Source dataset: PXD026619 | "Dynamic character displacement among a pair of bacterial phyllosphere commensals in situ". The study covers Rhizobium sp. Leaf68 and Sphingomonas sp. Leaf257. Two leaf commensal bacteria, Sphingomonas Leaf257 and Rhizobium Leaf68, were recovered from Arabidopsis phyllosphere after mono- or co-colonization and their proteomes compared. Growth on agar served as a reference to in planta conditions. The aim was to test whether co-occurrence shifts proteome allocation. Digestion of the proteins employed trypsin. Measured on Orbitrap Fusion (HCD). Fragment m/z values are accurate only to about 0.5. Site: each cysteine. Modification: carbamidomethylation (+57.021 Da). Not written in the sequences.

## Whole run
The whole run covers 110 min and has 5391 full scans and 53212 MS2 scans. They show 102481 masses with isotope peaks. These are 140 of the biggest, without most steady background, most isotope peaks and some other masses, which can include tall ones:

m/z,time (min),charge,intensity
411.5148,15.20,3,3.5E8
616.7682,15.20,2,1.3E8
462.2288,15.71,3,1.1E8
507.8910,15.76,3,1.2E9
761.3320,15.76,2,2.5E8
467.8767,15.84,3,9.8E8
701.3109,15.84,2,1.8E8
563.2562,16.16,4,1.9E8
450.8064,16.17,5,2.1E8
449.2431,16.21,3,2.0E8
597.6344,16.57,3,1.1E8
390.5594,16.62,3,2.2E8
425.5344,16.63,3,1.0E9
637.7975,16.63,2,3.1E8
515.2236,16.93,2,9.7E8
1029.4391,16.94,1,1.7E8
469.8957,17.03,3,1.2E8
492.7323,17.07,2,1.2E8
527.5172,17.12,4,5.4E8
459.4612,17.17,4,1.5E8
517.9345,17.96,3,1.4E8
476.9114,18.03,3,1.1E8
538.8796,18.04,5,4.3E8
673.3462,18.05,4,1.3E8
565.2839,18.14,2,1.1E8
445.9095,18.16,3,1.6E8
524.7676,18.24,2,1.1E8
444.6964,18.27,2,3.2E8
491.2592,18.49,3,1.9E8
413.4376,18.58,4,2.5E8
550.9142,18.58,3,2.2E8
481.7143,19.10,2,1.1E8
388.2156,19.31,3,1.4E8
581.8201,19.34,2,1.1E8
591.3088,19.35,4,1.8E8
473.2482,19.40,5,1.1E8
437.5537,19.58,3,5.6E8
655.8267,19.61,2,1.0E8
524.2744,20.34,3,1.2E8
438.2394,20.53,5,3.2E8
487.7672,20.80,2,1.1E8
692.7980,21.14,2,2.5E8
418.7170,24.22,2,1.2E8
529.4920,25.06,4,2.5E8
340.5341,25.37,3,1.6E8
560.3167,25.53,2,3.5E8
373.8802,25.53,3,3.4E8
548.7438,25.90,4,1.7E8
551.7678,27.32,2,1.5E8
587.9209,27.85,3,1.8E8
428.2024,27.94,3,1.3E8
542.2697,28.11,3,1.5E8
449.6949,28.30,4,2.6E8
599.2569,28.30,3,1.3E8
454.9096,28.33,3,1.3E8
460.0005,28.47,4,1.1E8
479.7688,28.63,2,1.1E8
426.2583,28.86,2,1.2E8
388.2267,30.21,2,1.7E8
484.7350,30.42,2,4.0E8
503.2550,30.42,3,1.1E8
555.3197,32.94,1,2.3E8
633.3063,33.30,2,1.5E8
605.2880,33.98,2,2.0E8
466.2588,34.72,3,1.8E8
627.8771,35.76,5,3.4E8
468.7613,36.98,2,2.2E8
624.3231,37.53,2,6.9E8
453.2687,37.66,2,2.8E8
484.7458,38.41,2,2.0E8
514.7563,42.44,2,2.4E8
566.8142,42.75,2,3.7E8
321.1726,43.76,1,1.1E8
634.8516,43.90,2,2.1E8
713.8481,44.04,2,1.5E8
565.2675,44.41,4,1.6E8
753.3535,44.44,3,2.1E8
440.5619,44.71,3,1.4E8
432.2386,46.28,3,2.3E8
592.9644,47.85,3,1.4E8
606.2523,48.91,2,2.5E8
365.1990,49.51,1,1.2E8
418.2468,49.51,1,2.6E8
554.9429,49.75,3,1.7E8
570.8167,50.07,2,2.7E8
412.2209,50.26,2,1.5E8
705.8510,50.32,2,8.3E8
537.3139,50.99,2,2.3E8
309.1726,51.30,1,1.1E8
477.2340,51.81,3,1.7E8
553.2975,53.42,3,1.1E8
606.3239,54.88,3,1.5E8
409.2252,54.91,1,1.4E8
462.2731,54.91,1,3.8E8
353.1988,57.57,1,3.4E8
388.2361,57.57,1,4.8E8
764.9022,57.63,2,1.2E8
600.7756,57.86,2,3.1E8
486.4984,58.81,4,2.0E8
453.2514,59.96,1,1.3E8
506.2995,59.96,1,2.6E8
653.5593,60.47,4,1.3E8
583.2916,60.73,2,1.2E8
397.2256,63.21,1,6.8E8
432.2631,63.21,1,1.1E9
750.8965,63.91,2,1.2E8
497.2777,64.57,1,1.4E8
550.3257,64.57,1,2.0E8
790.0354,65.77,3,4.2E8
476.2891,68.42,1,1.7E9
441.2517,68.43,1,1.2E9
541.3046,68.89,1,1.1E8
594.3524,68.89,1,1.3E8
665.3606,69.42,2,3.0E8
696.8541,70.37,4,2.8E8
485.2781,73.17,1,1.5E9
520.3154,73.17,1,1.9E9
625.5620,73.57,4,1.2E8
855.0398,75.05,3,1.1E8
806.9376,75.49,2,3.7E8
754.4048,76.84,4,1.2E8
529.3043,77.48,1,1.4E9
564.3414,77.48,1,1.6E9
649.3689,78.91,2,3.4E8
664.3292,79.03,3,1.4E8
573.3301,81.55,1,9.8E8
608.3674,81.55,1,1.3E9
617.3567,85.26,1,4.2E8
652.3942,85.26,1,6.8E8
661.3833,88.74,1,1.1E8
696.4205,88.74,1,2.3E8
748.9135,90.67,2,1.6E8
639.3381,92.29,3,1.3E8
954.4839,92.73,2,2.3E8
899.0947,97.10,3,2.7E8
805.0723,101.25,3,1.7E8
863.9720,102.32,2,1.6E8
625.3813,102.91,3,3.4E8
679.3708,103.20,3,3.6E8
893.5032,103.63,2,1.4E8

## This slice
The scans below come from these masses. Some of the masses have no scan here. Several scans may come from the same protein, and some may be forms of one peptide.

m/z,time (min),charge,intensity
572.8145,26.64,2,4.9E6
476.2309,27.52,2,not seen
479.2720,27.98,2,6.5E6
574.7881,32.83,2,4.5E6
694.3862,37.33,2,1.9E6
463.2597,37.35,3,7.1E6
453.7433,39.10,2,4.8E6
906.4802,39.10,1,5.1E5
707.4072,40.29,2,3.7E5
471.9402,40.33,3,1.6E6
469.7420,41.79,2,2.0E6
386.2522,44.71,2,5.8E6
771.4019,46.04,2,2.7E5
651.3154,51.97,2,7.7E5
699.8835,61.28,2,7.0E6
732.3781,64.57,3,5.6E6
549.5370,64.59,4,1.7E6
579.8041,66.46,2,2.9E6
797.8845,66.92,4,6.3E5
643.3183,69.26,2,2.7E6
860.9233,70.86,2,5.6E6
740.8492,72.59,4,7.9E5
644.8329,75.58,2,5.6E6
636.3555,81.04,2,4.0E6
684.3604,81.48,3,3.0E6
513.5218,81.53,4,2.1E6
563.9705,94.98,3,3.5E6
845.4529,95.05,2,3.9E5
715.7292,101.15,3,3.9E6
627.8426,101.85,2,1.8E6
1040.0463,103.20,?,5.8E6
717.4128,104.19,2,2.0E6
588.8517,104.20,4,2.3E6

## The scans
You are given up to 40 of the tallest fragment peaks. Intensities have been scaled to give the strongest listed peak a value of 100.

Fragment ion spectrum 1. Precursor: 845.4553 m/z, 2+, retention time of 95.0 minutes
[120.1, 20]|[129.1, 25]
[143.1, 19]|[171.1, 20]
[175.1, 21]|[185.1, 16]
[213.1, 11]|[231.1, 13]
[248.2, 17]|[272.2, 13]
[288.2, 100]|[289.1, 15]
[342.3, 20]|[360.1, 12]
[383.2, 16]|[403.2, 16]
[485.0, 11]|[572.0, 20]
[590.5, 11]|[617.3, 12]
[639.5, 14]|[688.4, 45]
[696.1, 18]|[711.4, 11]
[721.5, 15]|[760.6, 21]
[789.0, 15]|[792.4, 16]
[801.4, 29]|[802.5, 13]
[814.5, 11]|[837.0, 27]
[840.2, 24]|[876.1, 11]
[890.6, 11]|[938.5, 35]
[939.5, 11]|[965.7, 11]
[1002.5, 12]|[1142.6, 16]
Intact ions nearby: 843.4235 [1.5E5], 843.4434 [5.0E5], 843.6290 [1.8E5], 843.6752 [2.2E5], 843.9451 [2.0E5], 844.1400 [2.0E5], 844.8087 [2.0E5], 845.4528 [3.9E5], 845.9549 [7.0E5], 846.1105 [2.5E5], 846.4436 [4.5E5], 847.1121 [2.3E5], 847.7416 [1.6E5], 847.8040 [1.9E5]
Assignments: immonium F = 120.1, a(2) = 143.1, b(2) = 171.1, y(1) = 175.1, a(3) = 272.2, y(2) = 288.2, b(4)-H2O = 383.2, y(3) = 403.2, y(10)++ = 572.0, y(5) = 617.3, y(6) = 688.4, y(12)++ = 696.1, y(13)++ = 760.6, y(7) = 801.4, y(7) isotope = 802.5, y(8) = 938.5, y(8) isotope = 939.5, b(9) = 1002.5, y(10) = 1142.6
Assignment: AVETFGFHLATLDLR (high)
Source protein: Phosphoenolpyruvate carboxylase (ppc, A0ABU5LMV0, Sphingomonas sanguinis)

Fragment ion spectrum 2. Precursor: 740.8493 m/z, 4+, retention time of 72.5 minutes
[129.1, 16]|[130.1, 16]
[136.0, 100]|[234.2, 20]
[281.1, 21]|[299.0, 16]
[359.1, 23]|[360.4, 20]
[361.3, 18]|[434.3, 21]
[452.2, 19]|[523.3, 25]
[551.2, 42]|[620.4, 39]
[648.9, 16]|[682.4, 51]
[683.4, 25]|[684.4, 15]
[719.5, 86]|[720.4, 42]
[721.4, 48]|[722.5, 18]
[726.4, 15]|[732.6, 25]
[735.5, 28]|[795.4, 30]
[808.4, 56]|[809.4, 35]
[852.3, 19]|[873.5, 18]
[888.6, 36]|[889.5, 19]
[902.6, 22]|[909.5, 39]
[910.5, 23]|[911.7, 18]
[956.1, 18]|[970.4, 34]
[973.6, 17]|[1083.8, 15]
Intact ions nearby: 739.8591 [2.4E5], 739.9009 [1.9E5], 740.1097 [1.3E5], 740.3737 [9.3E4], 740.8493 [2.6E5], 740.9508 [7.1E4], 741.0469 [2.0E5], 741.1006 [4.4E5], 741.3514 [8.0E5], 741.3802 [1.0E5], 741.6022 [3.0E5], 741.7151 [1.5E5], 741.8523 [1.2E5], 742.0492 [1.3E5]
Assignments: y(1)-H2O = 129.1, immonium Y = 136.0, y(2) = 234.2, y(4) = 434.3, b(4) = 452.2, a(5) = 523.3, b(5) = 551.2, y(5) = 620.4, b(6) = 682.4, b(6) isotope = 683.4, y(6) = 721.4, y(6) isotope = 722.5, b(7) = 795.4, y(7) = 808.4, y(7) isotope = 809.4, b(8) = 852.3, b(17)++ = 888.6, y(8) = 909.5, y(8) isotope = 910.5, y(18)++ = 973.6, y(20)++ = 1083.8
Assignment: GHQEVMIGYSDSNKDGGYLTSTWSLSK (high)
Source protein: Phosphoenolpyruvate carboxylase (ppc, A0ABU5LMV0, Sphingomonas sanguinis)

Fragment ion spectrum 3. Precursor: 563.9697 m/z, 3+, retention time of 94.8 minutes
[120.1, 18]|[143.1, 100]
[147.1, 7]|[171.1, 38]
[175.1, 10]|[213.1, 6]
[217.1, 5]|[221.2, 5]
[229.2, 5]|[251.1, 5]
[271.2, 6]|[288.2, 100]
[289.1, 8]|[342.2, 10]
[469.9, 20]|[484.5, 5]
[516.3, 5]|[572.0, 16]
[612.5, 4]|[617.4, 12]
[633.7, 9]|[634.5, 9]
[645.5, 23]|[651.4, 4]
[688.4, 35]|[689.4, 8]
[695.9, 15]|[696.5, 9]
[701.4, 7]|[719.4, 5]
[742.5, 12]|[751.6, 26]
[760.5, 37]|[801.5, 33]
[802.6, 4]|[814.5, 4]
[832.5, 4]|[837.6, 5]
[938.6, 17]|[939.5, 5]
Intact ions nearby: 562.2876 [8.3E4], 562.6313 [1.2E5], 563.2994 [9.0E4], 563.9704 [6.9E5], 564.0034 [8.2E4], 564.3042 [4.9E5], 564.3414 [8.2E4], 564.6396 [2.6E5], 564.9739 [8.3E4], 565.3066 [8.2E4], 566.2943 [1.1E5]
The same neutral mass as scan 1, in a different charge state and at about the same time. Shared peaks include that scan's y(2), y(5), y(6), y(7), y(8), y(10)++, y(12)++ and y(13)++.
Assignments: immonium F = 120.1, a(2) = 143.1, b(2) = 171.1, y(1) = 175.1, y(2)-NH3 = 271.2, y(2) = 288.2, y(8)++ = 469.9, y(4) = 516.3, y(10)++ = 572.0, y(5) = 617.4, y(11)++ = 645.5, y(6) = 688.4, y(6) isotope = 689.4, y(12)++ = 695.9, y(13)-H2O++ = 751.6, y(13)++ = 760.5, y(7) = 801.5, y(7) isotope = 802.6, y(8) = 938.6, y(8) isotope = 939.5
Assignment: AVETFGFHLATLDLR (high)
Source protein: Phosphoenolpyruvate carboxylase (ppc, A0ABU5LMV0, Sphingomonas sanguinis)

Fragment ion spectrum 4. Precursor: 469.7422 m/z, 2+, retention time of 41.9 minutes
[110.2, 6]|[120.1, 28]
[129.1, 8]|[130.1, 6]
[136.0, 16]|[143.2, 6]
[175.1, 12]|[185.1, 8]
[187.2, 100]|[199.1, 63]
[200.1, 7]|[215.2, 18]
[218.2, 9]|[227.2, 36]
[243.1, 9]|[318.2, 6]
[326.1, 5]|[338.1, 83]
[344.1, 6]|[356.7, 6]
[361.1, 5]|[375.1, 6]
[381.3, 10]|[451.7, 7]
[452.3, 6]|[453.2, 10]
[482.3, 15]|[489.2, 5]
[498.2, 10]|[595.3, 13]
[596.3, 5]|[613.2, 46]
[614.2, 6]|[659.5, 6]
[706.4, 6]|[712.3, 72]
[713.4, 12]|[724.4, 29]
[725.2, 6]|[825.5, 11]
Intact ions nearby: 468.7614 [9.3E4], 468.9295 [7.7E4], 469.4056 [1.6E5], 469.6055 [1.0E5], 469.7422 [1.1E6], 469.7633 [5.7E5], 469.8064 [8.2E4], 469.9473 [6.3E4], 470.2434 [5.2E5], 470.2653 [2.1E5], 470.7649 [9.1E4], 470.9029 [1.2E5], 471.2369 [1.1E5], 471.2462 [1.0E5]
Assignments: immonium Y = 136.0, y(1) = 175.1, a(2) = 199.1, b(2) = 227.2, b(3) = 326.1, y(2) = 338.1, y(5)++ = 356.7, y(3) = 453.2, y(4) = 613.2, y(4) isotope = 614.2, y(5) = 712.3, y(5) isotope = 713.4, y(6) = 825.5
Assignment: LLVCDYR (high)
Source protein: Molecular chaperone Hsp33 (NS258_07145, A0A147J9R1, Sphingomonas sanguinis)

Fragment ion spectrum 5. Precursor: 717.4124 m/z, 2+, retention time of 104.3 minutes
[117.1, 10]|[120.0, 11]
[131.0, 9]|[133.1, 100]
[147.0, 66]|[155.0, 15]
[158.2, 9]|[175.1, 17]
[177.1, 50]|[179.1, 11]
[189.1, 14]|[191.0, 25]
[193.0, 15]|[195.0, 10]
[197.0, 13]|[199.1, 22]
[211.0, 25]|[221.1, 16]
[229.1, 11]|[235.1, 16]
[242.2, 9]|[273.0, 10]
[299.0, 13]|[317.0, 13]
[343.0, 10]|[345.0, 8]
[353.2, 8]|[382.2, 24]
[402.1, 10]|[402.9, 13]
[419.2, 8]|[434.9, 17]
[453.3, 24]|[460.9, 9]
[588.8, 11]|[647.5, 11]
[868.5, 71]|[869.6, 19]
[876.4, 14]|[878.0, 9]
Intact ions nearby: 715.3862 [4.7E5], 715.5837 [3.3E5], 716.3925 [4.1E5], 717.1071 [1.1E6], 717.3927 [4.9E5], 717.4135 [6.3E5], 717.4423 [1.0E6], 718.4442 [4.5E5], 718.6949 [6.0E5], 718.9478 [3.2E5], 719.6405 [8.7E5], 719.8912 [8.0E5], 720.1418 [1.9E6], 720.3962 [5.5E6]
Assignments: immonium F = 120.0, y(1) = 175.1, b(2) = 235.1, b(3) = 382.2, y(8)++ = 434.9, b(4) = 453.3, y(8) = 868.5, y(8) isotope = 869.6
Assignment: AYFALPEIAAIVR (medium)
Source protein: Phosphoenolpyruvate carboxylase (ppc, A0ABU5LMV0, Sphingomonas sanguinis), if the peptide is right

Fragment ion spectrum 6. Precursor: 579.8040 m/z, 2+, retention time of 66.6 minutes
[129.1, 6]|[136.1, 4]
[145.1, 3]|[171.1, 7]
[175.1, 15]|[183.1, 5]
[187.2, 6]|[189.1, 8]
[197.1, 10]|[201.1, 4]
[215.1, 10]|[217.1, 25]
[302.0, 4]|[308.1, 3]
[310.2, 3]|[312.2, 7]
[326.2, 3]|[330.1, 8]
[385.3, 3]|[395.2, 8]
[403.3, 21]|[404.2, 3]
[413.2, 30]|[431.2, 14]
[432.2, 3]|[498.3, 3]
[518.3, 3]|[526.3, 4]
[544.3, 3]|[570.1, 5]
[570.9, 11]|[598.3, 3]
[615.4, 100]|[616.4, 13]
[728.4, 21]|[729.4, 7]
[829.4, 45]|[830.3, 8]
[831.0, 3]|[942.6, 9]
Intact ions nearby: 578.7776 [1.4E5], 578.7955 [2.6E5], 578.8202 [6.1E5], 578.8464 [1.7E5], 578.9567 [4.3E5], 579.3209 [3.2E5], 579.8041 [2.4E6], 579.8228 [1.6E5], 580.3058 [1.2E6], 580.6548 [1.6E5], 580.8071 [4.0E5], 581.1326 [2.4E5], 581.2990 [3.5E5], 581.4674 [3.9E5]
Assignments: y(1) = 175.1, a(2) = 189.1, b(2) = 217.1, b(3)-H2O = 312.2, b(3) = 330.1, y(3)-H2O = 385.3, y(3) = 403.3, y(3) isotope = 404.2, b(4)-H2O = 413.2, b(4) = 431.2, b(4) isotope = 432.2, y(4) = 518.3, b(5)-H2O = 526.3, b(5) = 544.3, precursor-H2O++ = 570.9, y(5)-NH3 = 598.3, y(5) = 615.4, y(5) isotope = 616.4, y(6) = 728.4, y(6) isotope = 729.4, y(7) = 829.4, y(7) isotope = 830.3, y(8) = 942.6
Assignment: TDITLPDLDR (high)
Source protein: Molecular chaperone Hsp33 (NS258_07145, A0A147J9R1, Sphingomonas sanguinis)

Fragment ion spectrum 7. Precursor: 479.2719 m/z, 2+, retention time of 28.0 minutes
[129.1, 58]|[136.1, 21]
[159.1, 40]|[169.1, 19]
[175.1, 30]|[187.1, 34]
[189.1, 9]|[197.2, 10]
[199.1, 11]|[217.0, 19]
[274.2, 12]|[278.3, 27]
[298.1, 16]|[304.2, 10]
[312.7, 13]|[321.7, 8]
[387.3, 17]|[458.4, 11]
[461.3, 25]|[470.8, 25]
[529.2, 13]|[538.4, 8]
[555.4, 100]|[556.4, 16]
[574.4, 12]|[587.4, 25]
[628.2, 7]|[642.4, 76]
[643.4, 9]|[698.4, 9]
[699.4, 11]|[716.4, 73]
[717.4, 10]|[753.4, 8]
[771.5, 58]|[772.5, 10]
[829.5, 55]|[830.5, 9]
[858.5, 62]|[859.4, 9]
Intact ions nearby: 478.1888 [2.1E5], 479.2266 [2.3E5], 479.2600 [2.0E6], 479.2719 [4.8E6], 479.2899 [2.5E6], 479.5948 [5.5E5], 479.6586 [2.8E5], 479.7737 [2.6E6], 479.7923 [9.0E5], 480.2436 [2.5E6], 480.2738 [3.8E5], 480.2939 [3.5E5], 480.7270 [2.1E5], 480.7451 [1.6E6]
Assignments: a(2) = 159.1, b(2)-H2O = 169.1, y(1) = 175.1, b(2) = 187.1, y(2) = 274.2, y(5)++ = 278.3, b(3)-H2O = 298.1, y(6)++ = 321.7, y(3) = 387.3, y(4) = 458.4, y(5) = 555.4, y(5) isotope = 556.4, y(6) = 642.4, y(6) isotope = 643.4, y(7)-H2O = 753.4, y(7) = 771.5, y(7) isotope = 772.5, y(8) = 858.5, y(8) isotope = 859.4
Assignment: VSESPAIVR (high)
Source protein: Molecular chaperone Hsp33 (NS258_07145, A0A147J9R1, Sphingomonas sanguinis)

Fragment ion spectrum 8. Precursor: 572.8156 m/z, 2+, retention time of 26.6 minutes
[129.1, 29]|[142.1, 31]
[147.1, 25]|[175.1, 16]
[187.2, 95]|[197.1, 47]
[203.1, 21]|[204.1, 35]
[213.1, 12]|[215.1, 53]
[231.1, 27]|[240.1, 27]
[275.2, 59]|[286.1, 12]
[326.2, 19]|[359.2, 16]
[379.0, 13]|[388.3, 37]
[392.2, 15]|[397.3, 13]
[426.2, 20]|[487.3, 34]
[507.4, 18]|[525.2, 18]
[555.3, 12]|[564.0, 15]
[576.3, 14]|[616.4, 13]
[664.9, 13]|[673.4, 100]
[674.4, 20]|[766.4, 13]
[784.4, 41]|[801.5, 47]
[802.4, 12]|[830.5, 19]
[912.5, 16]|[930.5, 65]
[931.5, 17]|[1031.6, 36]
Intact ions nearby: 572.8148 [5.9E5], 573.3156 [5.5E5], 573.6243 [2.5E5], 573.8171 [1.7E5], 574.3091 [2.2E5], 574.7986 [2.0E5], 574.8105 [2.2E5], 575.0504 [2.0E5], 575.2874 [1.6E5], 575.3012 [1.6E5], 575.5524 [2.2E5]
Assignments: y(1)-H2O = 129.1, y(1) = 147.1, a(2) = 187.2, b(2)-H2O = 197.1, y(2) = 204.1, b(2) = 215.1, y(3) = 275.2, b(3)-H2O = 326.2, y(4) = 388.3, y(8)-H2O++ = 392.2, y(5) = 487.3, y(10)-H2O++ = 507.4, precursor-H2O++ = 564.0, y(6) = 616.4, y(7) = 673.4, y(7) isotope = 674.4, y(8)-NH3 = 784.4, y(8) = 801.5, y(8) isotope = 802.4, y(9)-H2O = 912.5, y(9) = 930.5, y(9) isotope = 931.5, y(10) = 1031.6
Assignment: ITEQGEVIAGK (high)
Source protein: Phosphoenolpyruvate carboxylase (ppc, A0ABU5LMV0, Sphingomonas sanguinis)

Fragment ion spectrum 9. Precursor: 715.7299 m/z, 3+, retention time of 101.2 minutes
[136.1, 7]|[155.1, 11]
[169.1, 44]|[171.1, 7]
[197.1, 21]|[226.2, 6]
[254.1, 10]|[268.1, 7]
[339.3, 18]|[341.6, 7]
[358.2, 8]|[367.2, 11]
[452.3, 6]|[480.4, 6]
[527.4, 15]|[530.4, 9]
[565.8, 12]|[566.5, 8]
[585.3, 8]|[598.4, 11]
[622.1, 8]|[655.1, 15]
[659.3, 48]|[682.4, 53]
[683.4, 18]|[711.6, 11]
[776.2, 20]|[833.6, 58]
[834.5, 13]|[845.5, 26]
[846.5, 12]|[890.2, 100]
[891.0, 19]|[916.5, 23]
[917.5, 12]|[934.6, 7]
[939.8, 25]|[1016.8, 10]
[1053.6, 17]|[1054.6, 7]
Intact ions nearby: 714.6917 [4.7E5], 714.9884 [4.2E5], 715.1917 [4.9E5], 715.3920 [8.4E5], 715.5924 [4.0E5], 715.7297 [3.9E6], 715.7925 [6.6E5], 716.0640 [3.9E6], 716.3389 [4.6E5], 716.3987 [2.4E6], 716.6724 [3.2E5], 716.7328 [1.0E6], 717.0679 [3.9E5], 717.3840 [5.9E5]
Assignments: immonium Y = 136.1, b(2) = 171.1, b(3) = 268.1, a(4) = 339.3, y(6)++ = 341.6, b(4) = 367.2, a(5) = 452.3, b(5) = 480.4, y(9)++ = 527.4, y(5) = 585.3, y(11)++ = 598.4, y(12)++ = 655.1, y(18)+++ = 659.3, y(6) = 682.4, y(6) isotope = 683.4, y(13)++ = 711.6, y(14)++ = 776.2, y(15)++ = 833.6, y(7) = 845.5, y(7) isotope = 846.5, y(16)++ = 890.2, y(8) = 916.5, y(8) isotope = 917.5, y(17)++ = 939.8, y(19)++ = 1016.8, y(9) = 1053.6, y(9) isotope = 1054.6
Assignment: LGPVLDEILAAHAYPPAIER (high)
Source protein: Molecular chaperone Hsp33 (NS258_07145, A0A147J9R1, Sphingomonas sanguinis)

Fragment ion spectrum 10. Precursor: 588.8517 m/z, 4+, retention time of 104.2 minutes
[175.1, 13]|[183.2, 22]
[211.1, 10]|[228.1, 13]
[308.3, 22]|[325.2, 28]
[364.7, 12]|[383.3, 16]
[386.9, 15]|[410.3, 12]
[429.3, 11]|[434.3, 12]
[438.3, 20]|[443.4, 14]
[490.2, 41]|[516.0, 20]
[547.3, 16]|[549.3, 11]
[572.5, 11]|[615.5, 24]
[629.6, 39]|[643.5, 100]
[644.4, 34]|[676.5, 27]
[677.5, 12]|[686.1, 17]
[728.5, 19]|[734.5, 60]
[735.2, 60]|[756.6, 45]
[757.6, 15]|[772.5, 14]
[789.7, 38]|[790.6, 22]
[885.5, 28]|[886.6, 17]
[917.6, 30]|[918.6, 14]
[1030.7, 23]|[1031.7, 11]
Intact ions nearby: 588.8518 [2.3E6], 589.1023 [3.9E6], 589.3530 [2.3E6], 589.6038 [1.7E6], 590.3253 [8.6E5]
Assignments: y(1) = 175.1, b(3) = 383.3, y(3) = 434.3, b(7)++ = 443.4, y(12)+++ = 490.2, y(8)++ = 516.0, y(4) = 547.3, y(9)++ = 572.5, a(5) = 615.5, y(10)++ = 629.6, b(5) = 643.5, b(5) isotope = 644.4, y(5) = 676.5, y(5) isotope = 677.5, y(11)++ = 686.1, a(6) = 728.5, y(12)++ = 734.5, b(6) = 756.6, b(6) isotope = 757.6, y(6)-NH3 = 772.5, y(6) = 789.7, y(6) isotope = 790.6, b(7) = 885.5, b(7) isotope = 886.6, y(7) = 917.6, y(7) isotope = 918.6, y(8) = 1030.7, y(8) isotope = 1031.7
Assignment: LRLPYIEPLNLLQIELMKR (high)
Source protein: Phosphoenolpyruvate carboxylase (ppc, A0ABU5LMV0, Sphingomonas sanguinis)

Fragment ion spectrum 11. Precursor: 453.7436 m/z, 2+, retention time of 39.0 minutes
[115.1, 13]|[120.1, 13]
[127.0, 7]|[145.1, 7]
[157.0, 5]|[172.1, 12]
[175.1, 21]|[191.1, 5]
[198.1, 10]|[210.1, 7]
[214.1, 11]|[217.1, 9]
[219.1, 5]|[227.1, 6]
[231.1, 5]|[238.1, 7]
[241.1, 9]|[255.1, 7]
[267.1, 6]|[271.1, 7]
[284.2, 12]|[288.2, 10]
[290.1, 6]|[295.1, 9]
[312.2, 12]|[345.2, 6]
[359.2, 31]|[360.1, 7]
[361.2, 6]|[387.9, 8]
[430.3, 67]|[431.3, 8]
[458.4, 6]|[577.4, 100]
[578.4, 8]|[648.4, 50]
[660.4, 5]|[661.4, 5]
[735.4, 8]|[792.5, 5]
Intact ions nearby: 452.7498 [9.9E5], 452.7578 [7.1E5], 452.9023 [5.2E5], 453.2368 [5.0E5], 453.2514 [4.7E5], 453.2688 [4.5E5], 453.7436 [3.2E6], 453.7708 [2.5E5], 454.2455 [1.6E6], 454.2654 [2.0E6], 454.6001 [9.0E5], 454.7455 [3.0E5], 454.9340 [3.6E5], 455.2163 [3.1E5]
Assignments: b(2) = 115.1, immonium F = 120.1, y(1)-H2O = 157.0, b(3) = 172.1, y(1) = 175.1, a(4) = 231.1, b(4)-H2O = 241.1, y(2)-NH3 = 271.1, y(2) = 288.2, b(5)-H2O = 312.2, y(3) = 359.2, y(3) isotope = 360.1, y(8)-H2O++ = 387.9, y(4) = 430.3, y(4) isotope = 431.3, y(5) = 577.4, y(5) isotope = 578.4, y(6) = 648.4, y(7) = 735.4, y(8) = 792.5
Assignment: GGGSAFAAIR (high)
Source protein: Phosphoenolpyruvate carboxylase (ppc, A0ABU5LMV0, Sphingomonas sanguinis)

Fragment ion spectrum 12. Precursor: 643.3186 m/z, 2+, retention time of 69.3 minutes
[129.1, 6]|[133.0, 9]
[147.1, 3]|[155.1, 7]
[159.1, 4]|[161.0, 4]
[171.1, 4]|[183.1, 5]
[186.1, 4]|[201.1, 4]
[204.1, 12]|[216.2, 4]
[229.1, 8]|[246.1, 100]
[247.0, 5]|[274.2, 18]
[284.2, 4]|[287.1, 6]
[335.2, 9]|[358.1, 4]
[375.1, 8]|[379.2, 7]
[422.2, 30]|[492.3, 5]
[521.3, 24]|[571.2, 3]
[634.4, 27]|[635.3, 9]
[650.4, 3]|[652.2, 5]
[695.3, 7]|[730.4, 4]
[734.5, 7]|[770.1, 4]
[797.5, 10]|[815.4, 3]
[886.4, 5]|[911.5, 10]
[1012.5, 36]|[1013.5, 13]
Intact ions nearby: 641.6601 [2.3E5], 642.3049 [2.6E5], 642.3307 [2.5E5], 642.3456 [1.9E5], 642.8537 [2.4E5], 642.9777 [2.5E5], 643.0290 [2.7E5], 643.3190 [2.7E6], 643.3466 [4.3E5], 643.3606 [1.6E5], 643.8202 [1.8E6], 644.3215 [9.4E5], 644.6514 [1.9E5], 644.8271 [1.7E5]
Assignments: y(1)-H2O = 129.1, a(1) = 133.0, y(1) = 147.1, y(2)-H2O = 186.1, y(2) = 204.1, a(2) = 246.1, b(2) = 274.2, y(3) = 335.2, b(3) = 375.1, y(4) = 422.2, y(5) = 521.3, y(6) = 634.4, y(6) isotope = 635.3, b(5) = 652.2, y(7) = 797.5, y(8) = 911.5, y(9) = 1012.5, y(9) isotope = 1013.5
Assignment: CITNYIVSMGK (high)
Source protein: Phosphoenolpyruvate carboxylase (ppc, A0ABU5LMV0, Sphingomonas sanguinis)

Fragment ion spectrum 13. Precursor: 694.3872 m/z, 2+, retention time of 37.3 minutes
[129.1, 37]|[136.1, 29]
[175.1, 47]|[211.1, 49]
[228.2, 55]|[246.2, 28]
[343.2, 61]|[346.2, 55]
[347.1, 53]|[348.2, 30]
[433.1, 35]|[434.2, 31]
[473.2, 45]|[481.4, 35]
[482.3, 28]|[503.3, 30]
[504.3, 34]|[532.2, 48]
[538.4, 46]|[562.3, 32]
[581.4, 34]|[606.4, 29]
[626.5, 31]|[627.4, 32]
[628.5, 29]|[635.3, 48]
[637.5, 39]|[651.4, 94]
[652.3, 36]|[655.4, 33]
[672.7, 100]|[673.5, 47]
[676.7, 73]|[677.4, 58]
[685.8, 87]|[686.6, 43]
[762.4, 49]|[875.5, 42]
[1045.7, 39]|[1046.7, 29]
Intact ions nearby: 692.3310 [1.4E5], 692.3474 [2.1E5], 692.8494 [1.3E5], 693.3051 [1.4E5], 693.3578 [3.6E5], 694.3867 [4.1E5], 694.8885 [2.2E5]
Assignments: y(1) = 175.1, b(2)-NH3 = 211.1, b(2) = 228.2, b(3) = 343.2, y(5) = 562.3, b(6) = 626.5, precursor-H2O++ = 685.8, y(7) = 762.4, y(8) = 875.5, y(10) = 1045.7, y(10) isotope = 1046.7
Assignment: ARDGLLTVTGQTR (high)
Source protein: Phosphoenolpyruvate carboxylase (ppc, A0ABU5LMV0, Sphingomonas sanguinis)

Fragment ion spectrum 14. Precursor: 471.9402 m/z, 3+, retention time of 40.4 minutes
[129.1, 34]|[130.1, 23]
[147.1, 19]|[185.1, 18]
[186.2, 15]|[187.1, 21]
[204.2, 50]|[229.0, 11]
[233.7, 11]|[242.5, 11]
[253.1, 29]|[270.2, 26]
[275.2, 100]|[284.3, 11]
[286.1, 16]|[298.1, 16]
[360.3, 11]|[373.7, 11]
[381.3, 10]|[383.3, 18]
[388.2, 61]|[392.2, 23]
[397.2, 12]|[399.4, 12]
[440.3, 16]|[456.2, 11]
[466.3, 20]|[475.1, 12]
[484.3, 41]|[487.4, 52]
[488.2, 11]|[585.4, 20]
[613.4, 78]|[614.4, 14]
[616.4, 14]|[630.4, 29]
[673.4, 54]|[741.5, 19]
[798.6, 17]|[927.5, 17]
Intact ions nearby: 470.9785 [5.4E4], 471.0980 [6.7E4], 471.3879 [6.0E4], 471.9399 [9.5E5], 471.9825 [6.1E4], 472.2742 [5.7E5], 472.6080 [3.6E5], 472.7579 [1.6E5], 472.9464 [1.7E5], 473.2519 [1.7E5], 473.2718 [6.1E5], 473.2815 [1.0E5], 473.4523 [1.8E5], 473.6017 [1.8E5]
Against scan 8, this peptide measures about 269.18 Da heavier. Shared peaks include that scan's y(1), y(2), y(3), y(4), y(5), y(6) and y(7). Moved by the same mass: scan 8's b(2) to 484.3 (b(4) here).
Assignments: y(1)-H2O = 129.1, y(1) = 147.1, y(2)-NH3 = 187.1, y(2) = 204.2, b(2)-NH3 = 253.1, b(2) = 270.2, y(3) = 275.2, b(3) = 383.3, y(4) = 388.2, y(8)-H2O++ = 392.2, b(4) = 484.3, y(5) = 487.4, y(5) isotope = 488.2, a(5) = 585.4, b(5) = 613.4, b(5) isotope = 614.4, y(6) = 616.4, y(7) = 673.4, b(6) = 741.5, b(7) = 798.6, b(8) = 927.5
Assignment: IRITEQGEVIAGK (high)
Source protein: Phosphoenolpyruvate carboxylase (ppc, A0ABU5LMV0, Sphingomonas sanguinis)

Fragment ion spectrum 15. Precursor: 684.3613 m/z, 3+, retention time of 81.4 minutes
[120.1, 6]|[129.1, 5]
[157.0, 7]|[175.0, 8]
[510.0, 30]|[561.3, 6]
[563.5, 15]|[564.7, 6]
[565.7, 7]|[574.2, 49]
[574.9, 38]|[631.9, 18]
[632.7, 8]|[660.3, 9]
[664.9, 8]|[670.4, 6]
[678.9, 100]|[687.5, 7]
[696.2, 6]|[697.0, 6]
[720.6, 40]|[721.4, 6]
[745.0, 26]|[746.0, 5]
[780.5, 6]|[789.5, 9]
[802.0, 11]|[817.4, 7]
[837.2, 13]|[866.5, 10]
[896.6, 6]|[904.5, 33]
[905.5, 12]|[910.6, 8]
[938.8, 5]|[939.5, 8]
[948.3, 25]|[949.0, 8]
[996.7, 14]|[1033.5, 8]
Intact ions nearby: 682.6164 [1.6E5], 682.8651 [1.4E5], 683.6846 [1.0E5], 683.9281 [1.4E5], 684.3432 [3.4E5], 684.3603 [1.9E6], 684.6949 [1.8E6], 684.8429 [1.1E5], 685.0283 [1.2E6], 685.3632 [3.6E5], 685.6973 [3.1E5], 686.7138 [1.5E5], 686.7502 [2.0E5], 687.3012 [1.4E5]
Assignments: immonium F = 120.1, a(1) = 129.1, y(1)-H2O = 157.0, y(1) = 175.0, y(9)++ = 510.0, b(5) = 561.3, y(5) = 563.5, y(10)++ = 574.2, y(11)++ = 631.9, b(6) = 660.3, b(13)++ = 745.0, b(14)++ = 780.5, b(7) = 789.5, y(7)-NH3 = 817.4, b(15)++ = 837.2, y(16)++ = 866.5, b(8) = 904.5, b(8) isotope = 905.5, b(16)++ = 910.6, y(17)++ = 948.3, b(9) = 1033.5
Assignment: RYAGLVEDEALRDAIFGR (high)
Source protein: Phosphoenolpyruvate carboxylase (ppc, A0ABU5LMV0, Sphingomonas sanguinis)

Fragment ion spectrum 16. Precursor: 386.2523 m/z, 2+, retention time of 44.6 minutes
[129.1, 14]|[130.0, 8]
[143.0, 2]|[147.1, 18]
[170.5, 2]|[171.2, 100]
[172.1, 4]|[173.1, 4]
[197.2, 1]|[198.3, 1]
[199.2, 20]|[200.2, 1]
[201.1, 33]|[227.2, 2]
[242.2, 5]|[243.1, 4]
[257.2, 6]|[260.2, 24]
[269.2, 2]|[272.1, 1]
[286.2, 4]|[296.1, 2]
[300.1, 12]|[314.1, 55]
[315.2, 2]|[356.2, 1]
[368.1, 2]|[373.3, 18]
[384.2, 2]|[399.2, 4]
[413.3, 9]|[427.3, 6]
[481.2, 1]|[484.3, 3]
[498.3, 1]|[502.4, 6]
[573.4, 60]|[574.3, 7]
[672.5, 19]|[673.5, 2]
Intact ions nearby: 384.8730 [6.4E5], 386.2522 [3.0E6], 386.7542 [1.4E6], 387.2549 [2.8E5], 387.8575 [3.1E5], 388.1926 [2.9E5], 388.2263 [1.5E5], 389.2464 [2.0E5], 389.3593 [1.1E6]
Assignments: y(1)-H2O = 129.1, y(1) = 147.1, a(2) = 171.2, b(2) = 199.2, y(2) = 260.2, y(3) = 373.3, b(4) = 399.2, y(4) = 502.4, y(5) = 573.4, y(5) isotope = 574.3, y(6) = 672.5, y(6) isotope = 673.5
Assignment: VVAELLK (high)
Source protein: Phosphoenolpyruvate carboxylase (ppc, A0ABU5LMV0, Sphingomonas sanguinis)

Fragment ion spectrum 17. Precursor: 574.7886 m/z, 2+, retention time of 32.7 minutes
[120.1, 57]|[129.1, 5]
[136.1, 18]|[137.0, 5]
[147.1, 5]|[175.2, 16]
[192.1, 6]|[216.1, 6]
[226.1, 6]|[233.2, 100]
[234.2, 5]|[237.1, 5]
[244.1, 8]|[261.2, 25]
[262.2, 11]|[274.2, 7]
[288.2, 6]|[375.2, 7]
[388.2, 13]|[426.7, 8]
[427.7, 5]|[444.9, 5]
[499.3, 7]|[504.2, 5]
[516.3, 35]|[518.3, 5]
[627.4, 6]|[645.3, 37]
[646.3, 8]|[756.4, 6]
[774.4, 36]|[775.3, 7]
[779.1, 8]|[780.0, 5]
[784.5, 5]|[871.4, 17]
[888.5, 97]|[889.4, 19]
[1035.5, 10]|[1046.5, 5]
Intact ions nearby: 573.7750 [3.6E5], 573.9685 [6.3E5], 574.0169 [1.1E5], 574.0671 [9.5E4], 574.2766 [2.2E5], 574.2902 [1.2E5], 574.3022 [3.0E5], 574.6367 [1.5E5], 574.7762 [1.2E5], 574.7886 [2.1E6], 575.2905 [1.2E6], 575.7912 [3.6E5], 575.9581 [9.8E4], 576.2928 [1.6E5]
Assignments: immonium F = 120.1, y(1) = 175.2, a(2) = 233.2, b(2) = 261.2, y(2) = 274.2, b(3) = 375.2, y(3) = 388.2, y(7)++ = 444.9, y(4)-NH3 = 499.3, b(4) = 504.2, y(4) = 516.3, y(8)++ = 518.3, y(5)-H2O = 627.4, y(5) = 645.3, y(5) isotope = 646.3, y(6)-H2O = 756.4, y(6) = 774.4, y(6) isotope = 775.3, y(7)-NH3 = 871.4, y(7) = 888.5, y(7) isotope = 889.4, y(8) = 1035.5
Assignment: LFNEEQNVR (high)
Source protein: Molecular chaperone Hsp33 (NS258_07145, A0A147J9R1, Sphingomonas sanguinis)

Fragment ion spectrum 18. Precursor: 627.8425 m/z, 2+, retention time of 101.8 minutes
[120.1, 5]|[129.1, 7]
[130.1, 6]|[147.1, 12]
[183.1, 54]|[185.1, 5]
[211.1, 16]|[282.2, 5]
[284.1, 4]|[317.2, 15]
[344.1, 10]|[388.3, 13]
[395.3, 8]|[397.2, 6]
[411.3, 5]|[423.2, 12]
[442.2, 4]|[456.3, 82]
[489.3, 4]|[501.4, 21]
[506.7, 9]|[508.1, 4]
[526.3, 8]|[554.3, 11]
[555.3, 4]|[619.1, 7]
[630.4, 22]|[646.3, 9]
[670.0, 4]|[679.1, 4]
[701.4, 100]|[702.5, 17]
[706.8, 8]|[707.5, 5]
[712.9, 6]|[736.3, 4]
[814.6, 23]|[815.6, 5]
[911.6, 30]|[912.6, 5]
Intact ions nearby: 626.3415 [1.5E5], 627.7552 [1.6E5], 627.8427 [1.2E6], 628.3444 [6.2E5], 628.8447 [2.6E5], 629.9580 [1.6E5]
Assignments: y(1)-H2O = 129.1, y(1) = 147.1, y(3) = 317.2, b(3) = 344.1, y(4) = 388.3, b(4)-H2O = 423.2, y(9)++ = 456.3, y(5) = 501.4, y(10)++ = 506.7, a(5) = 526.3, b(5) = 554.3, b(5) isotope = 555.3, y(6) = 630.4, y(7) = 701.4, y(7) isotope = 702.5, b(7)-H2O = 736.3, y(8) = 814.6, y(8) isotope = 815.6, y(9) = 911.6, y(9) isotope = 912.6
Assignment: [Gln->pyro-Glu]-QMTPIAEIAGLK (high)
Source protein: Phosphoenolpyruvate carboxylase (ppc, A0ABU5LMV0, Sphingomonas sanguinis)

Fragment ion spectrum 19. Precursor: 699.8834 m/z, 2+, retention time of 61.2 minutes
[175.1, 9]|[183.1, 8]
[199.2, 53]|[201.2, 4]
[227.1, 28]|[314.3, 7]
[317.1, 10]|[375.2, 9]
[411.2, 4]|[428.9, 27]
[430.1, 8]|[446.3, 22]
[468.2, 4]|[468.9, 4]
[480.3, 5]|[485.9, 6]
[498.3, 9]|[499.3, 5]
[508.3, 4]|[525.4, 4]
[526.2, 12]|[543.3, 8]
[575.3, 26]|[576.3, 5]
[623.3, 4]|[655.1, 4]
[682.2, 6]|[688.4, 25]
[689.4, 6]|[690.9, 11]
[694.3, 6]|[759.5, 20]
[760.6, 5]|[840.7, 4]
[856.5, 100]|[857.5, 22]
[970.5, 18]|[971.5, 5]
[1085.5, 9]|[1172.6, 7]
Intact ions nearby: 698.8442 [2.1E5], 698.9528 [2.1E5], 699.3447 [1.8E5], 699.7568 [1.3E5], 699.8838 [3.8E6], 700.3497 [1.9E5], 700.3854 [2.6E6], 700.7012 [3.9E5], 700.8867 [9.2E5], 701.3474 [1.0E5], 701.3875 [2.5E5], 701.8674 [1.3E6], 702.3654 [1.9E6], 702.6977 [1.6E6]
Assignments: y(1) = 175.1, a(2) = 199.2, b(2) = 227.1, b(3) = 314.3, y(3) = 375.2, b(4)-H2O = 411.2, y(8)++ = 428.9, y(4) = 446.3, y(9)++ = 485.9, b(5)-H2O = 525.4, b(5)-NH3 = 526.2, b(5) = 543.3, y(5) = 575.3, y(5) isotope = 576.3, b(6)-NH3 = 623.3, y(6) = 688.4, y(6) isotope = 689.4, precursor-H2O++ = 690.9, b(7)-NH3 = 694.3, y(7) = 759.5, y(7) isotope = 760.6, y(8) = 856.5, y(8) isotope = 857.5, y(9) = 970.5, y(9) isotope = 971.5, y(10) = 1085.5, y(11) = 1172.6
Assignment: LLSDNPALEASIR (high)
Source protein: Phosphoenolpyruvate carboxylase (ppc, A0ABU5LMV0, Sphingomonas sanguinis)

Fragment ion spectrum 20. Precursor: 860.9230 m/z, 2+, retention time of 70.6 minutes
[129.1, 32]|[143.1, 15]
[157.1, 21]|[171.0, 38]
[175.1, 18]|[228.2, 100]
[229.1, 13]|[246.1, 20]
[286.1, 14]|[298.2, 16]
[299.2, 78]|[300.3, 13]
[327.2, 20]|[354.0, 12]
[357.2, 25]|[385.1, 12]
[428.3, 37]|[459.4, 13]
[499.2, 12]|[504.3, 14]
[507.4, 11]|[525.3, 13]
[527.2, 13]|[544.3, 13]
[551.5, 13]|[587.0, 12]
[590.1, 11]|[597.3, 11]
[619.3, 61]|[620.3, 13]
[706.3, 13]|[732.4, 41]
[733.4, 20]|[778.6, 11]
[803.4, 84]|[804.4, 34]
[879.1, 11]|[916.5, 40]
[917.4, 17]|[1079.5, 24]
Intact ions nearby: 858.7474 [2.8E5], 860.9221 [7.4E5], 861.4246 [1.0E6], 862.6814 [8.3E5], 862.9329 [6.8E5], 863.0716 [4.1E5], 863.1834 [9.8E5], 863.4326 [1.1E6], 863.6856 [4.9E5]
Assignments: a(2) = 143.1, y(1)-H2O = 157.1, b(2) = 171.0, y(1) = 175.1, b(3) or y(2)-H2O = 228.2, y(2) = 246.1, a(4) = 299.2, b(4) = 327.2, y(3)-H2O = 357.2, a(5) = 428.3, y(4) = 504.3, b(6) = 527.2, y(5) = 619.3, y(5) isotope = 620.3, y(6) = 732.4, y(6) isotope = 733.4, y(7) = 803.4, y(7) isotope = 804.4, y(8) = 916.5, y(8) isotope = 917.4, y(9) = 1079.5
Assignment: VAGVEADYLALDEEAR (high)
Source protein: Phosphoenolpyruvate carboxylase (ppc, A0ABU5LMV0, Sphingomonas sanguinis)

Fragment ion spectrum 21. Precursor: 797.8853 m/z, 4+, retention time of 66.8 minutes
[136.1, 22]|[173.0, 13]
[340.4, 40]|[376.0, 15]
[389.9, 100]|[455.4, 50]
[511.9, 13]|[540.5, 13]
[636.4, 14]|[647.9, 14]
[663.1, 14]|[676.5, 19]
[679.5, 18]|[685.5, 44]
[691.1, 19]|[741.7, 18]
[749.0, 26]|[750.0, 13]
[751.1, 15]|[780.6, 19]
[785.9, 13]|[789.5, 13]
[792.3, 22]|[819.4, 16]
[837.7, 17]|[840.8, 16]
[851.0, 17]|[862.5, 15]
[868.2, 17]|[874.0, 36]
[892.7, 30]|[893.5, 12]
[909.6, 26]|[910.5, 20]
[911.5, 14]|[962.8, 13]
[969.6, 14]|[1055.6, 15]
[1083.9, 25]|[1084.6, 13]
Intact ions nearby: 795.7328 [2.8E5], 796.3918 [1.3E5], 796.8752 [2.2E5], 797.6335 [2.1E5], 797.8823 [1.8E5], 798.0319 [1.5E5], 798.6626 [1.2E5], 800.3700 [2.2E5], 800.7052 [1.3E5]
Assignments: no assignments
Assignment: none found

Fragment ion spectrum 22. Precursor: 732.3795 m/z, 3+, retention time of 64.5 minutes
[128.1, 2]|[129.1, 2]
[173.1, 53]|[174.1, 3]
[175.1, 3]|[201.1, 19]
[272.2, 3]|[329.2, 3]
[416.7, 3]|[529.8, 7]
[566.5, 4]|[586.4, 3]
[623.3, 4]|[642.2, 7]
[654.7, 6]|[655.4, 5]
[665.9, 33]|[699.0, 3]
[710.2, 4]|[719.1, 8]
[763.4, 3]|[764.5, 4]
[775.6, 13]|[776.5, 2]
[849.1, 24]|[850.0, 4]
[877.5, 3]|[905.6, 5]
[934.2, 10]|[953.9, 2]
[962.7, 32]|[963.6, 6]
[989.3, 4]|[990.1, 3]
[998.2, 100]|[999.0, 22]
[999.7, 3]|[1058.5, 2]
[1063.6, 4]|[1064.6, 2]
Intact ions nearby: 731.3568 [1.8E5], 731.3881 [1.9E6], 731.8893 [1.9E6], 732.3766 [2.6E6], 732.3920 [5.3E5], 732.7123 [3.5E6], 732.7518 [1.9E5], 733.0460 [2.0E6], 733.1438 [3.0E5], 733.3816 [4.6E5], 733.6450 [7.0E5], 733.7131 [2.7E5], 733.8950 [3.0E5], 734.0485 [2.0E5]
Assignments: a(2) = 173.1, b(2) = 201.1, b(3) = 272.2, b(4) = 329.2, y(7)++ = 416.7, y(9)++ = 529.8, y(10)++ = 586.4, y(18)+++ = 665.9, y(12)++ = 719.1, y(13)++ or b(15)++ = 775.6, y(14)++ = 849.1, y(15)++ = 905.6, y(16)++ = 934.2, y(17)++ = 962.7, y(18)++ = 998.2, y(9) = 1058.5
Assignment: TVAGGLFLQHLPEGEEGRER (high)
Source protein: Molecular chaperone Hsp33 (NS258_07145, A0A147J9R1, Sphingomonas sanguinis)

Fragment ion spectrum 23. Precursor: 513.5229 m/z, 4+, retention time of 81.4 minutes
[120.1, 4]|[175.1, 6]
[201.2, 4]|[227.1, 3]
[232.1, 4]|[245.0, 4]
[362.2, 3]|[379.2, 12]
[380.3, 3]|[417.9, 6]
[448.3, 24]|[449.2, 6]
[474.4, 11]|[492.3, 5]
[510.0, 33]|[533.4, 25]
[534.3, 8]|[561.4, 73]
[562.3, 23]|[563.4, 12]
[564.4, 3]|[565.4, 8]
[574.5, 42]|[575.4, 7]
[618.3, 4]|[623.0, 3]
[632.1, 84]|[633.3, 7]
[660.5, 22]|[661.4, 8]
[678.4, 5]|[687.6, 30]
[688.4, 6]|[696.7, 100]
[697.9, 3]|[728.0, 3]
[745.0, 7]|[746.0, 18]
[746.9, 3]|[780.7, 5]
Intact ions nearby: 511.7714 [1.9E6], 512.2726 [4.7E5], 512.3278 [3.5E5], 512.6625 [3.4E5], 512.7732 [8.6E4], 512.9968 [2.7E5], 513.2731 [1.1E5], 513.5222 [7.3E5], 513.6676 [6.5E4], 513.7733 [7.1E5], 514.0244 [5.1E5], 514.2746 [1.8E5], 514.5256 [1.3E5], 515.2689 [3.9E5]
Same neutral mass as scan 15, in a different charge state and at about the same time. Shared peaks include scan 15's b(5), b(6), b(13)++, y(1), y(5), y(9)++, y(10)++ and y(11)++.
Assignments: immonium F = 120.1, y(1) = 175.1, y(2) = 232.1, y(3)-NH3 = 362.2, y(3) = 379.2, y(3) isotope = 380.3, y(7)++ = 417.9, b(4) = 448.3, b(4) isotope = 449.2, y(8)++ or y(4)-H2O = 474.4, y(4) = 492.3, y(9)++ = 510.0, a(5) = 533.4, b(5) = 561.4, b(5) isotope = 562.3, y(5) = 563.4, y(5) isotope = 564.4, y(10)-H2O++ = 565.4, y(10)++ = 574.5, y(11)++ = 632.1, b(6) = 660.5, y(6) = 678.4, b(12)++ = 687.6, y(12)++ = 696.7, b(13)++ = 745.0, y(13)++ = 746.0
Assignment: RYAGLVEDEALRDAIFGR (high)
Source protein: Phosphoenolpyruvate carboxylase (ppc, A0ABU5LMV0, Sphingomonas sanguinis)

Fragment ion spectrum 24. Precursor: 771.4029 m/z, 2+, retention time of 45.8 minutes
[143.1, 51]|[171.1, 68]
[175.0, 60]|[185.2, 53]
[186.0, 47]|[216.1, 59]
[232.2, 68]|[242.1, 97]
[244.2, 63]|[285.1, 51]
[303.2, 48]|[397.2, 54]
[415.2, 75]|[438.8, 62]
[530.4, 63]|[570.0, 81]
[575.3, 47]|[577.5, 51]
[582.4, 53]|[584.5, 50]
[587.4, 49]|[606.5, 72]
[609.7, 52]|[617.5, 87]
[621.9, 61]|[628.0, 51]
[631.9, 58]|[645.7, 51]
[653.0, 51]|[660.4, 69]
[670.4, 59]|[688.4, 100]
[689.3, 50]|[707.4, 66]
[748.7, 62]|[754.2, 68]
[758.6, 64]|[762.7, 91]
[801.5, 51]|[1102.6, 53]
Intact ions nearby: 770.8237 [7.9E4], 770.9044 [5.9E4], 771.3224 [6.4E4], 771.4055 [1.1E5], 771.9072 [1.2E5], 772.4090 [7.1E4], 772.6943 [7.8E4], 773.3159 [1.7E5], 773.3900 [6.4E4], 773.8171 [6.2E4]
Assignments: a(2) = 143.1, b(2) = 171.1, y(1) = 175.0, y(2) = 232.2, b(3) = 242.1, y(6) = 530.4, y(7) = 617.5, b(8) = 670.4, y(8) = 688.4, y(8) isotope = 689.3, precursor-H2O++ = 762.7, y(9) = 801.5
Assignment: GLAAQGDGALASGGALGR (high)
Source protein: Phosphoenolpyruvate carboxylase (ppc, A0ABU5LMV0, Sphingomonas sanguinis)

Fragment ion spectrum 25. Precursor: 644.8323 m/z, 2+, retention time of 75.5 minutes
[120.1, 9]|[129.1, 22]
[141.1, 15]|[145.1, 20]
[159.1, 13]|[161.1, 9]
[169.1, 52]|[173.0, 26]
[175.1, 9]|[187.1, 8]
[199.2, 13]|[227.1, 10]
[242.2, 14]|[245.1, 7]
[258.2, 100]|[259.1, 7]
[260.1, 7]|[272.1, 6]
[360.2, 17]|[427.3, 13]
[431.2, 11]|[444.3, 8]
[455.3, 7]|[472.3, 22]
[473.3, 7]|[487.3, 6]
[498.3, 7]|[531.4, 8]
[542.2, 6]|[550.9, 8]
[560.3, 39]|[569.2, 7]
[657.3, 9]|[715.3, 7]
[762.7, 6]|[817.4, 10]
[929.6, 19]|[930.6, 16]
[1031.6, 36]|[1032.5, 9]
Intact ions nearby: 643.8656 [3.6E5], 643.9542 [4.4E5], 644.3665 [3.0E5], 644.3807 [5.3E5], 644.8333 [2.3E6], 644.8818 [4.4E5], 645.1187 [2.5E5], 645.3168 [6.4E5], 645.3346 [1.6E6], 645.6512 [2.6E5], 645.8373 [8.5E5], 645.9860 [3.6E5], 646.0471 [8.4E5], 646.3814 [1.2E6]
Assignments: immonium F = 120.1, y(2) = 161.1, y(3) = 258.2, a(4) = 444.3, b(4)-NH3 = 455.3, b(4) = 472.3, b(4) isotope = 473.3, y(8) = 817.4, b(9) = 1031.6, b(9) isotope = 1032.5
Assignment: KFPVPFDAEPAA (fairly high)
Source protein: Molecular chaperone Hsp33 (NS258_07145, A0A147J9R1, Sphingomonas sanguinis)

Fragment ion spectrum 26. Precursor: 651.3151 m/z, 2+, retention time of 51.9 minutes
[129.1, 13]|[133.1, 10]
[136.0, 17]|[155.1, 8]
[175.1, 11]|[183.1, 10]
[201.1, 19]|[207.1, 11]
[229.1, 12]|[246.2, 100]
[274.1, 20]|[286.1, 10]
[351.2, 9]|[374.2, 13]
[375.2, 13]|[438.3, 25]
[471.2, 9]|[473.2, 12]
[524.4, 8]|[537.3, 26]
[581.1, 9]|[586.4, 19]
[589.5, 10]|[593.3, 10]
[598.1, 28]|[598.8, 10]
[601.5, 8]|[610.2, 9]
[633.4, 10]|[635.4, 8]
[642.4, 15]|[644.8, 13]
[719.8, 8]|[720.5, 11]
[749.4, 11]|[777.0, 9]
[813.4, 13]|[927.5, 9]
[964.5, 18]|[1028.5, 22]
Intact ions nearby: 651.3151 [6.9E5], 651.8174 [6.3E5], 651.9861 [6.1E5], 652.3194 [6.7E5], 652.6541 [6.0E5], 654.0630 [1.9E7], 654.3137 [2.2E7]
Against scan 12, this peptide measures about 15.99 Da heavier. Recurring here: that scan's b(2) and b(3). Moved by the same mass: that scan's y(3) to 351.2, y(4) to 438.3, y(5) to 537.3, y(7) to 813.4, y(8) to 927.5.
Assignments: y(1)-H2O = 129.1, a(1) = 133.1, immonium Y = 136.0, a(2) = 246.2, b(2) = 274.1, y(3) = 351.2, b(3) = 375.2, y(4) = 438.3, b(4)-H2O = 471.2, y(5) = 537.3, b(5)-NH3 = 635.4, precursor-H2O++ = 642.4, y(7) = 813.4, y(8) = 927.5, y(9) = 1028.5
Assignment: CITNYIVSM[Oxidation]GK (high)
Source protein: Phosphoenolpyruvate carboxylase (ppc, A0ABU5LMV0, Sphingomonas sanguinis)

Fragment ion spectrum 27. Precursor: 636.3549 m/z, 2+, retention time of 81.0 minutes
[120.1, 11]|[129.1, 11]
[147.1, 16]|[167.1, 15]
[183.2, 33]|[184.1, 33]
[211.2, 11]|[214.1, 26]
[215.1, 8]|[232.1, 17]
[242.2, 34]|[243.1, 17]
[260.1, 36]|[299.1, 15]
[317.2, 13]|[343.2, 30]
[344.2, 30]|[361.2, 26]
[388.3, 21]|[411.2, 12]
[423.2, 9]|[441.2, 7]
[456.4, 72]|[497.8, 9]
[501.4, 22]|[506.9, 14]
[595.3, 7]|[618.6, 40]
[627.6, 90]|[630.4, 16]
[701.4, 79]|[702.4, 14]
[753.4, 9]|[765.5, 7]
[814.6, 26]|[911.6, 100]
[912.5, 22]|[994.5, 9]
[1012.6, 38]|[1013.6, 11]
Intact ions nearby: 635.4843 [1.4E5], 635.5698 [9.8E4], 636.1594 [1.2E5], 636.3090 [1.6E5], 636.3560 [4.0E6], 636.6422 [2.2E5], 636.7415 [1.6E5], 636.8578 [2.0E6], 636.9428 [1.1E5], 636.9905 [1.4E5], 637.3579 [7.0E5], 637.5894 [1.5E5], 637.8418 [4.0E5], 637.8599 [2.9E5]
Against scan 18, this peptide measures about 17.02 Da heavier. The peaks in common include scan 18's y(4), y(5), y(6), y(7), y(8), y(9), y(9)++ and y(10)++. Shifted by that mass: scan 18's b(3) to 361.2.
Assignments: y(1)-H2O = 129.1, y(1) = 147.1, a(2) = 232.1, y(2)-H2O or b(2)-H2O = 242.2, b(2) = 260.1, y(3) = 317.2, b(3)-H2O = 343.2, b(3) = 361.2, y(4) = 388.3, b(4)-NH3 = 441.2, y(9)++ = 456.4, y(5) = 501.4, y(10)++ = 506.9, precursor-H2O++ = 627.6, y(6) = 630.4, y(7) = 701.4, y(7) isotope = 702.4, b(7)-H2O = 753.4, y(8) = 814.6, y(9) = 911.6, y(9) isotope = 912.5, b(10)-H2O = 994.5, y(10) = 1012.6, y(10) isotope = 1013.6
Assignment: QMTPIAEIAGLK (high)
Source protein: Phosphoenolpyruvate carboxylase (ppc, A0ABU5LMV0, Sphingomonas sanguinis)

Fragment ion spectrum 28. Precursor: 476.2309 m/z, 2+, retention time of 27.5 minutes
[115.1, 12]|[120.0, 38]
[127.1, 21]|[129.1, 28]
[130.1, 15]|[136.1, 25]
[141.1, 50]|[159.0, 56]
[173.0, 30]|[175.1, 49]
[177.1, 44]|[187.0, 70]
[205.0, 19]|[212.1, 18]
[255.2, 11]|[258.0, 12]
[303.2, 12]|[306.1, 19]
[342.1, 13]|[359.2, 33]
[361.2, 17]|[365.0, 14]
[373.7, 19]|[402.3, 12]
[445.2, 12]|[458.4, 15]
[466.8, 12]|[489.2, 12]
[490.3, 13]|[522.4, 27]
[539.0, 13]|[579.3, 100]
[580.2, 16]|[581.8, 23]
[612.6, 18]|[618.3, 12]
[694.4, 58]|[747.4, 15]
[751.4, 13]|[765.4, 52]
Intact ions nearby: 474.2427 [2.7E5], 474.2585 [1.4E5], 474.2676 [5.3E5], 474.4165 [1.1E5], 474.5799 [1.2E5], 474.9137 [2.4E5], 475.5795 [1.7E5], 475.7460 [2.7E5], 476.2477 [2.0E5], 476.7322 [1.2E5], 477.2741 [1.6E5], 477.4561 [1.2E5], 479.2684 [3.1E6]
Assignments: immonium Y = 136.1, a(2) = 159.0, y(1) = 175.1, b(2) = 187.0, b(3) = 258.0, y(3) = 359.2, y(4) = 522.4, y(5) = 579.3, y(5) isotope = 580.2, y(6) = 694.4, y(7)-H2O = 747.4, y(7) = 765.4
Assignment: ADADGYALR (high)
Source protein: Tetratricopeptide repeat protein (HKX05_03180, A0A7Y7UQ24, Sphingomonas sanguinis)

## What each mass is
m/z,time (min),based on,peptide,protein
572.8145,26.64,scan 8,ITEQGEVIAGK,ppc
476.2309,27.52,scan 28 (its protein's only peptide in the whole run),ADADGYALR,Tetratricopeptide repeat protein (A0A7Y7UQ24) (rests on one peptide)
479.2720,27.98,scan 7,VSESPAIVR,Molecular chaperone Hsp33 (A0A147J9R1)
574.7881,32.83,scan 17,LFNEEQNVR,Molecular chaperone Hsp33 (A0A147J9R1)
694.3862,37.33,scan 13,ARDGLLTVTGQTR,ppc
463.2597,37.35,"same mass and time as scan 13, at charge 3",ARDGLLTVTGQTR,ppc
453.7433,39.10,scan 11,GGGSAFAAIR,ppc
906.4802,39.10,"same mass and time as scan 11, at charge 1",GGGSAFAAIR,ppc
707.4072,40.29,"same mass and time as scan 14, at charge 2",IRITEQGEVIAGK,ppc
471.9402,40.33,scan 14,IRITEQGEVIAGK,ppc
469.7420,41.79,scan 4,LLVCDYR,Molecular chaperone Hsp33 (A0A147J9R1)
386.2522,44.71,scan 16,VVAELLK,ppc
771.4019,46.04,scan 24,GLAAQGDGALASGGALGR,ppc
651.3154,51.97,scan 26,CITNYIVSM[Oxidation]GK,ppc
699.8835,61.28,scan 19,LLSDNPALEASIR,ppc
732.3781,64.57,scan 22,TVAGGLFLQHLPEGEEGRER,Molecular chaperone Hsp33 (A0A147J9R1)
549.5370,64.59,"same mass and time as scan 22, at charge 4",TVAGGLFLQHLPEGEEGRER,Molecular chaperone Hsp33 (A0A147J9R1)
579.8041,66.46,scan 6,TDITLPDLDR,Molecular chaperone Hsp33 (A0A147J9R1)
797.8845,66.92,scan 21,unknown,-
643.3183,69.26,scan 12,CITNYIVSMGK,ppc
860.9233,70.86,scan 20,VAGVEADYLALDEEAR,ppc
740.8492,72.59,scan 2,GHQEVMIGYSDSNKDGGYLTSTWSLSK,ppc
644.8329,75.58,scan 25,KFPVPFDAEPAA,Molecular chaperone Hsp33 (A0A147J9R1)
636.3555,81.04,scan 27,QMTPIAEIAGLK,ppc
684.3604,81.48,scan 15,RYAGLVEDEALRDAIFGR,ppc
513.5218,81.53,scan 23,RYAGLVEDEALRDAIFGR,ppc
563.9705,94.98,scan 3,AVETFGFHLATLDLR,ppc
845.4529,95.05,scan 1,AVETFGFHLATLDLR,ppc
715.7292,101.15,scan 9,LGPVLDEILAAHAYPPAIER,Molecular chaperone Hsp33 (A0A147J9R1)
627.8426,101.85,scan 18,[Gln->pyro-Glu]-QMTPIAEIAGLK,ppc
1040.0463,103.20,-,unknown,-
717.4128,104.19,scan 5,AYFALPEIAAIVR (uncertain),"ppc, if the peptide is right"
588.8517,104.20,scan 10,LRLPYIEPLNLLQIELMKR,ppc

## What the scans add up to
- Scans 1, 2, 3, 8, 10, 11, 12, 13, 14, 15, 16, 18, 19, 20, 23, 24, 26 and 27: 14 peptides of Phosphoenolpyruvate carboxylase (ppc, A0ABU5LMV0, Sphingomonas sanguinis). These scans cover residues 359-376, 380-394, 403-425, 471-481, 545-571, 600-609, 620-632, 699-710, 793-810 and 818-862 of its 891 residues. Scan 5 may belong here too.
- Scans 4, 6, 7, 9, 17, 22 and 25: 7 peptides of Molecular chaperone Hsp33 (NS258_07145, A0A147J9R1, Sphingomonas sanguinis). These scans cover residues 2-11, 29-48, 84-90, 177-196, 235-252 and 293-304 of its 304 residues.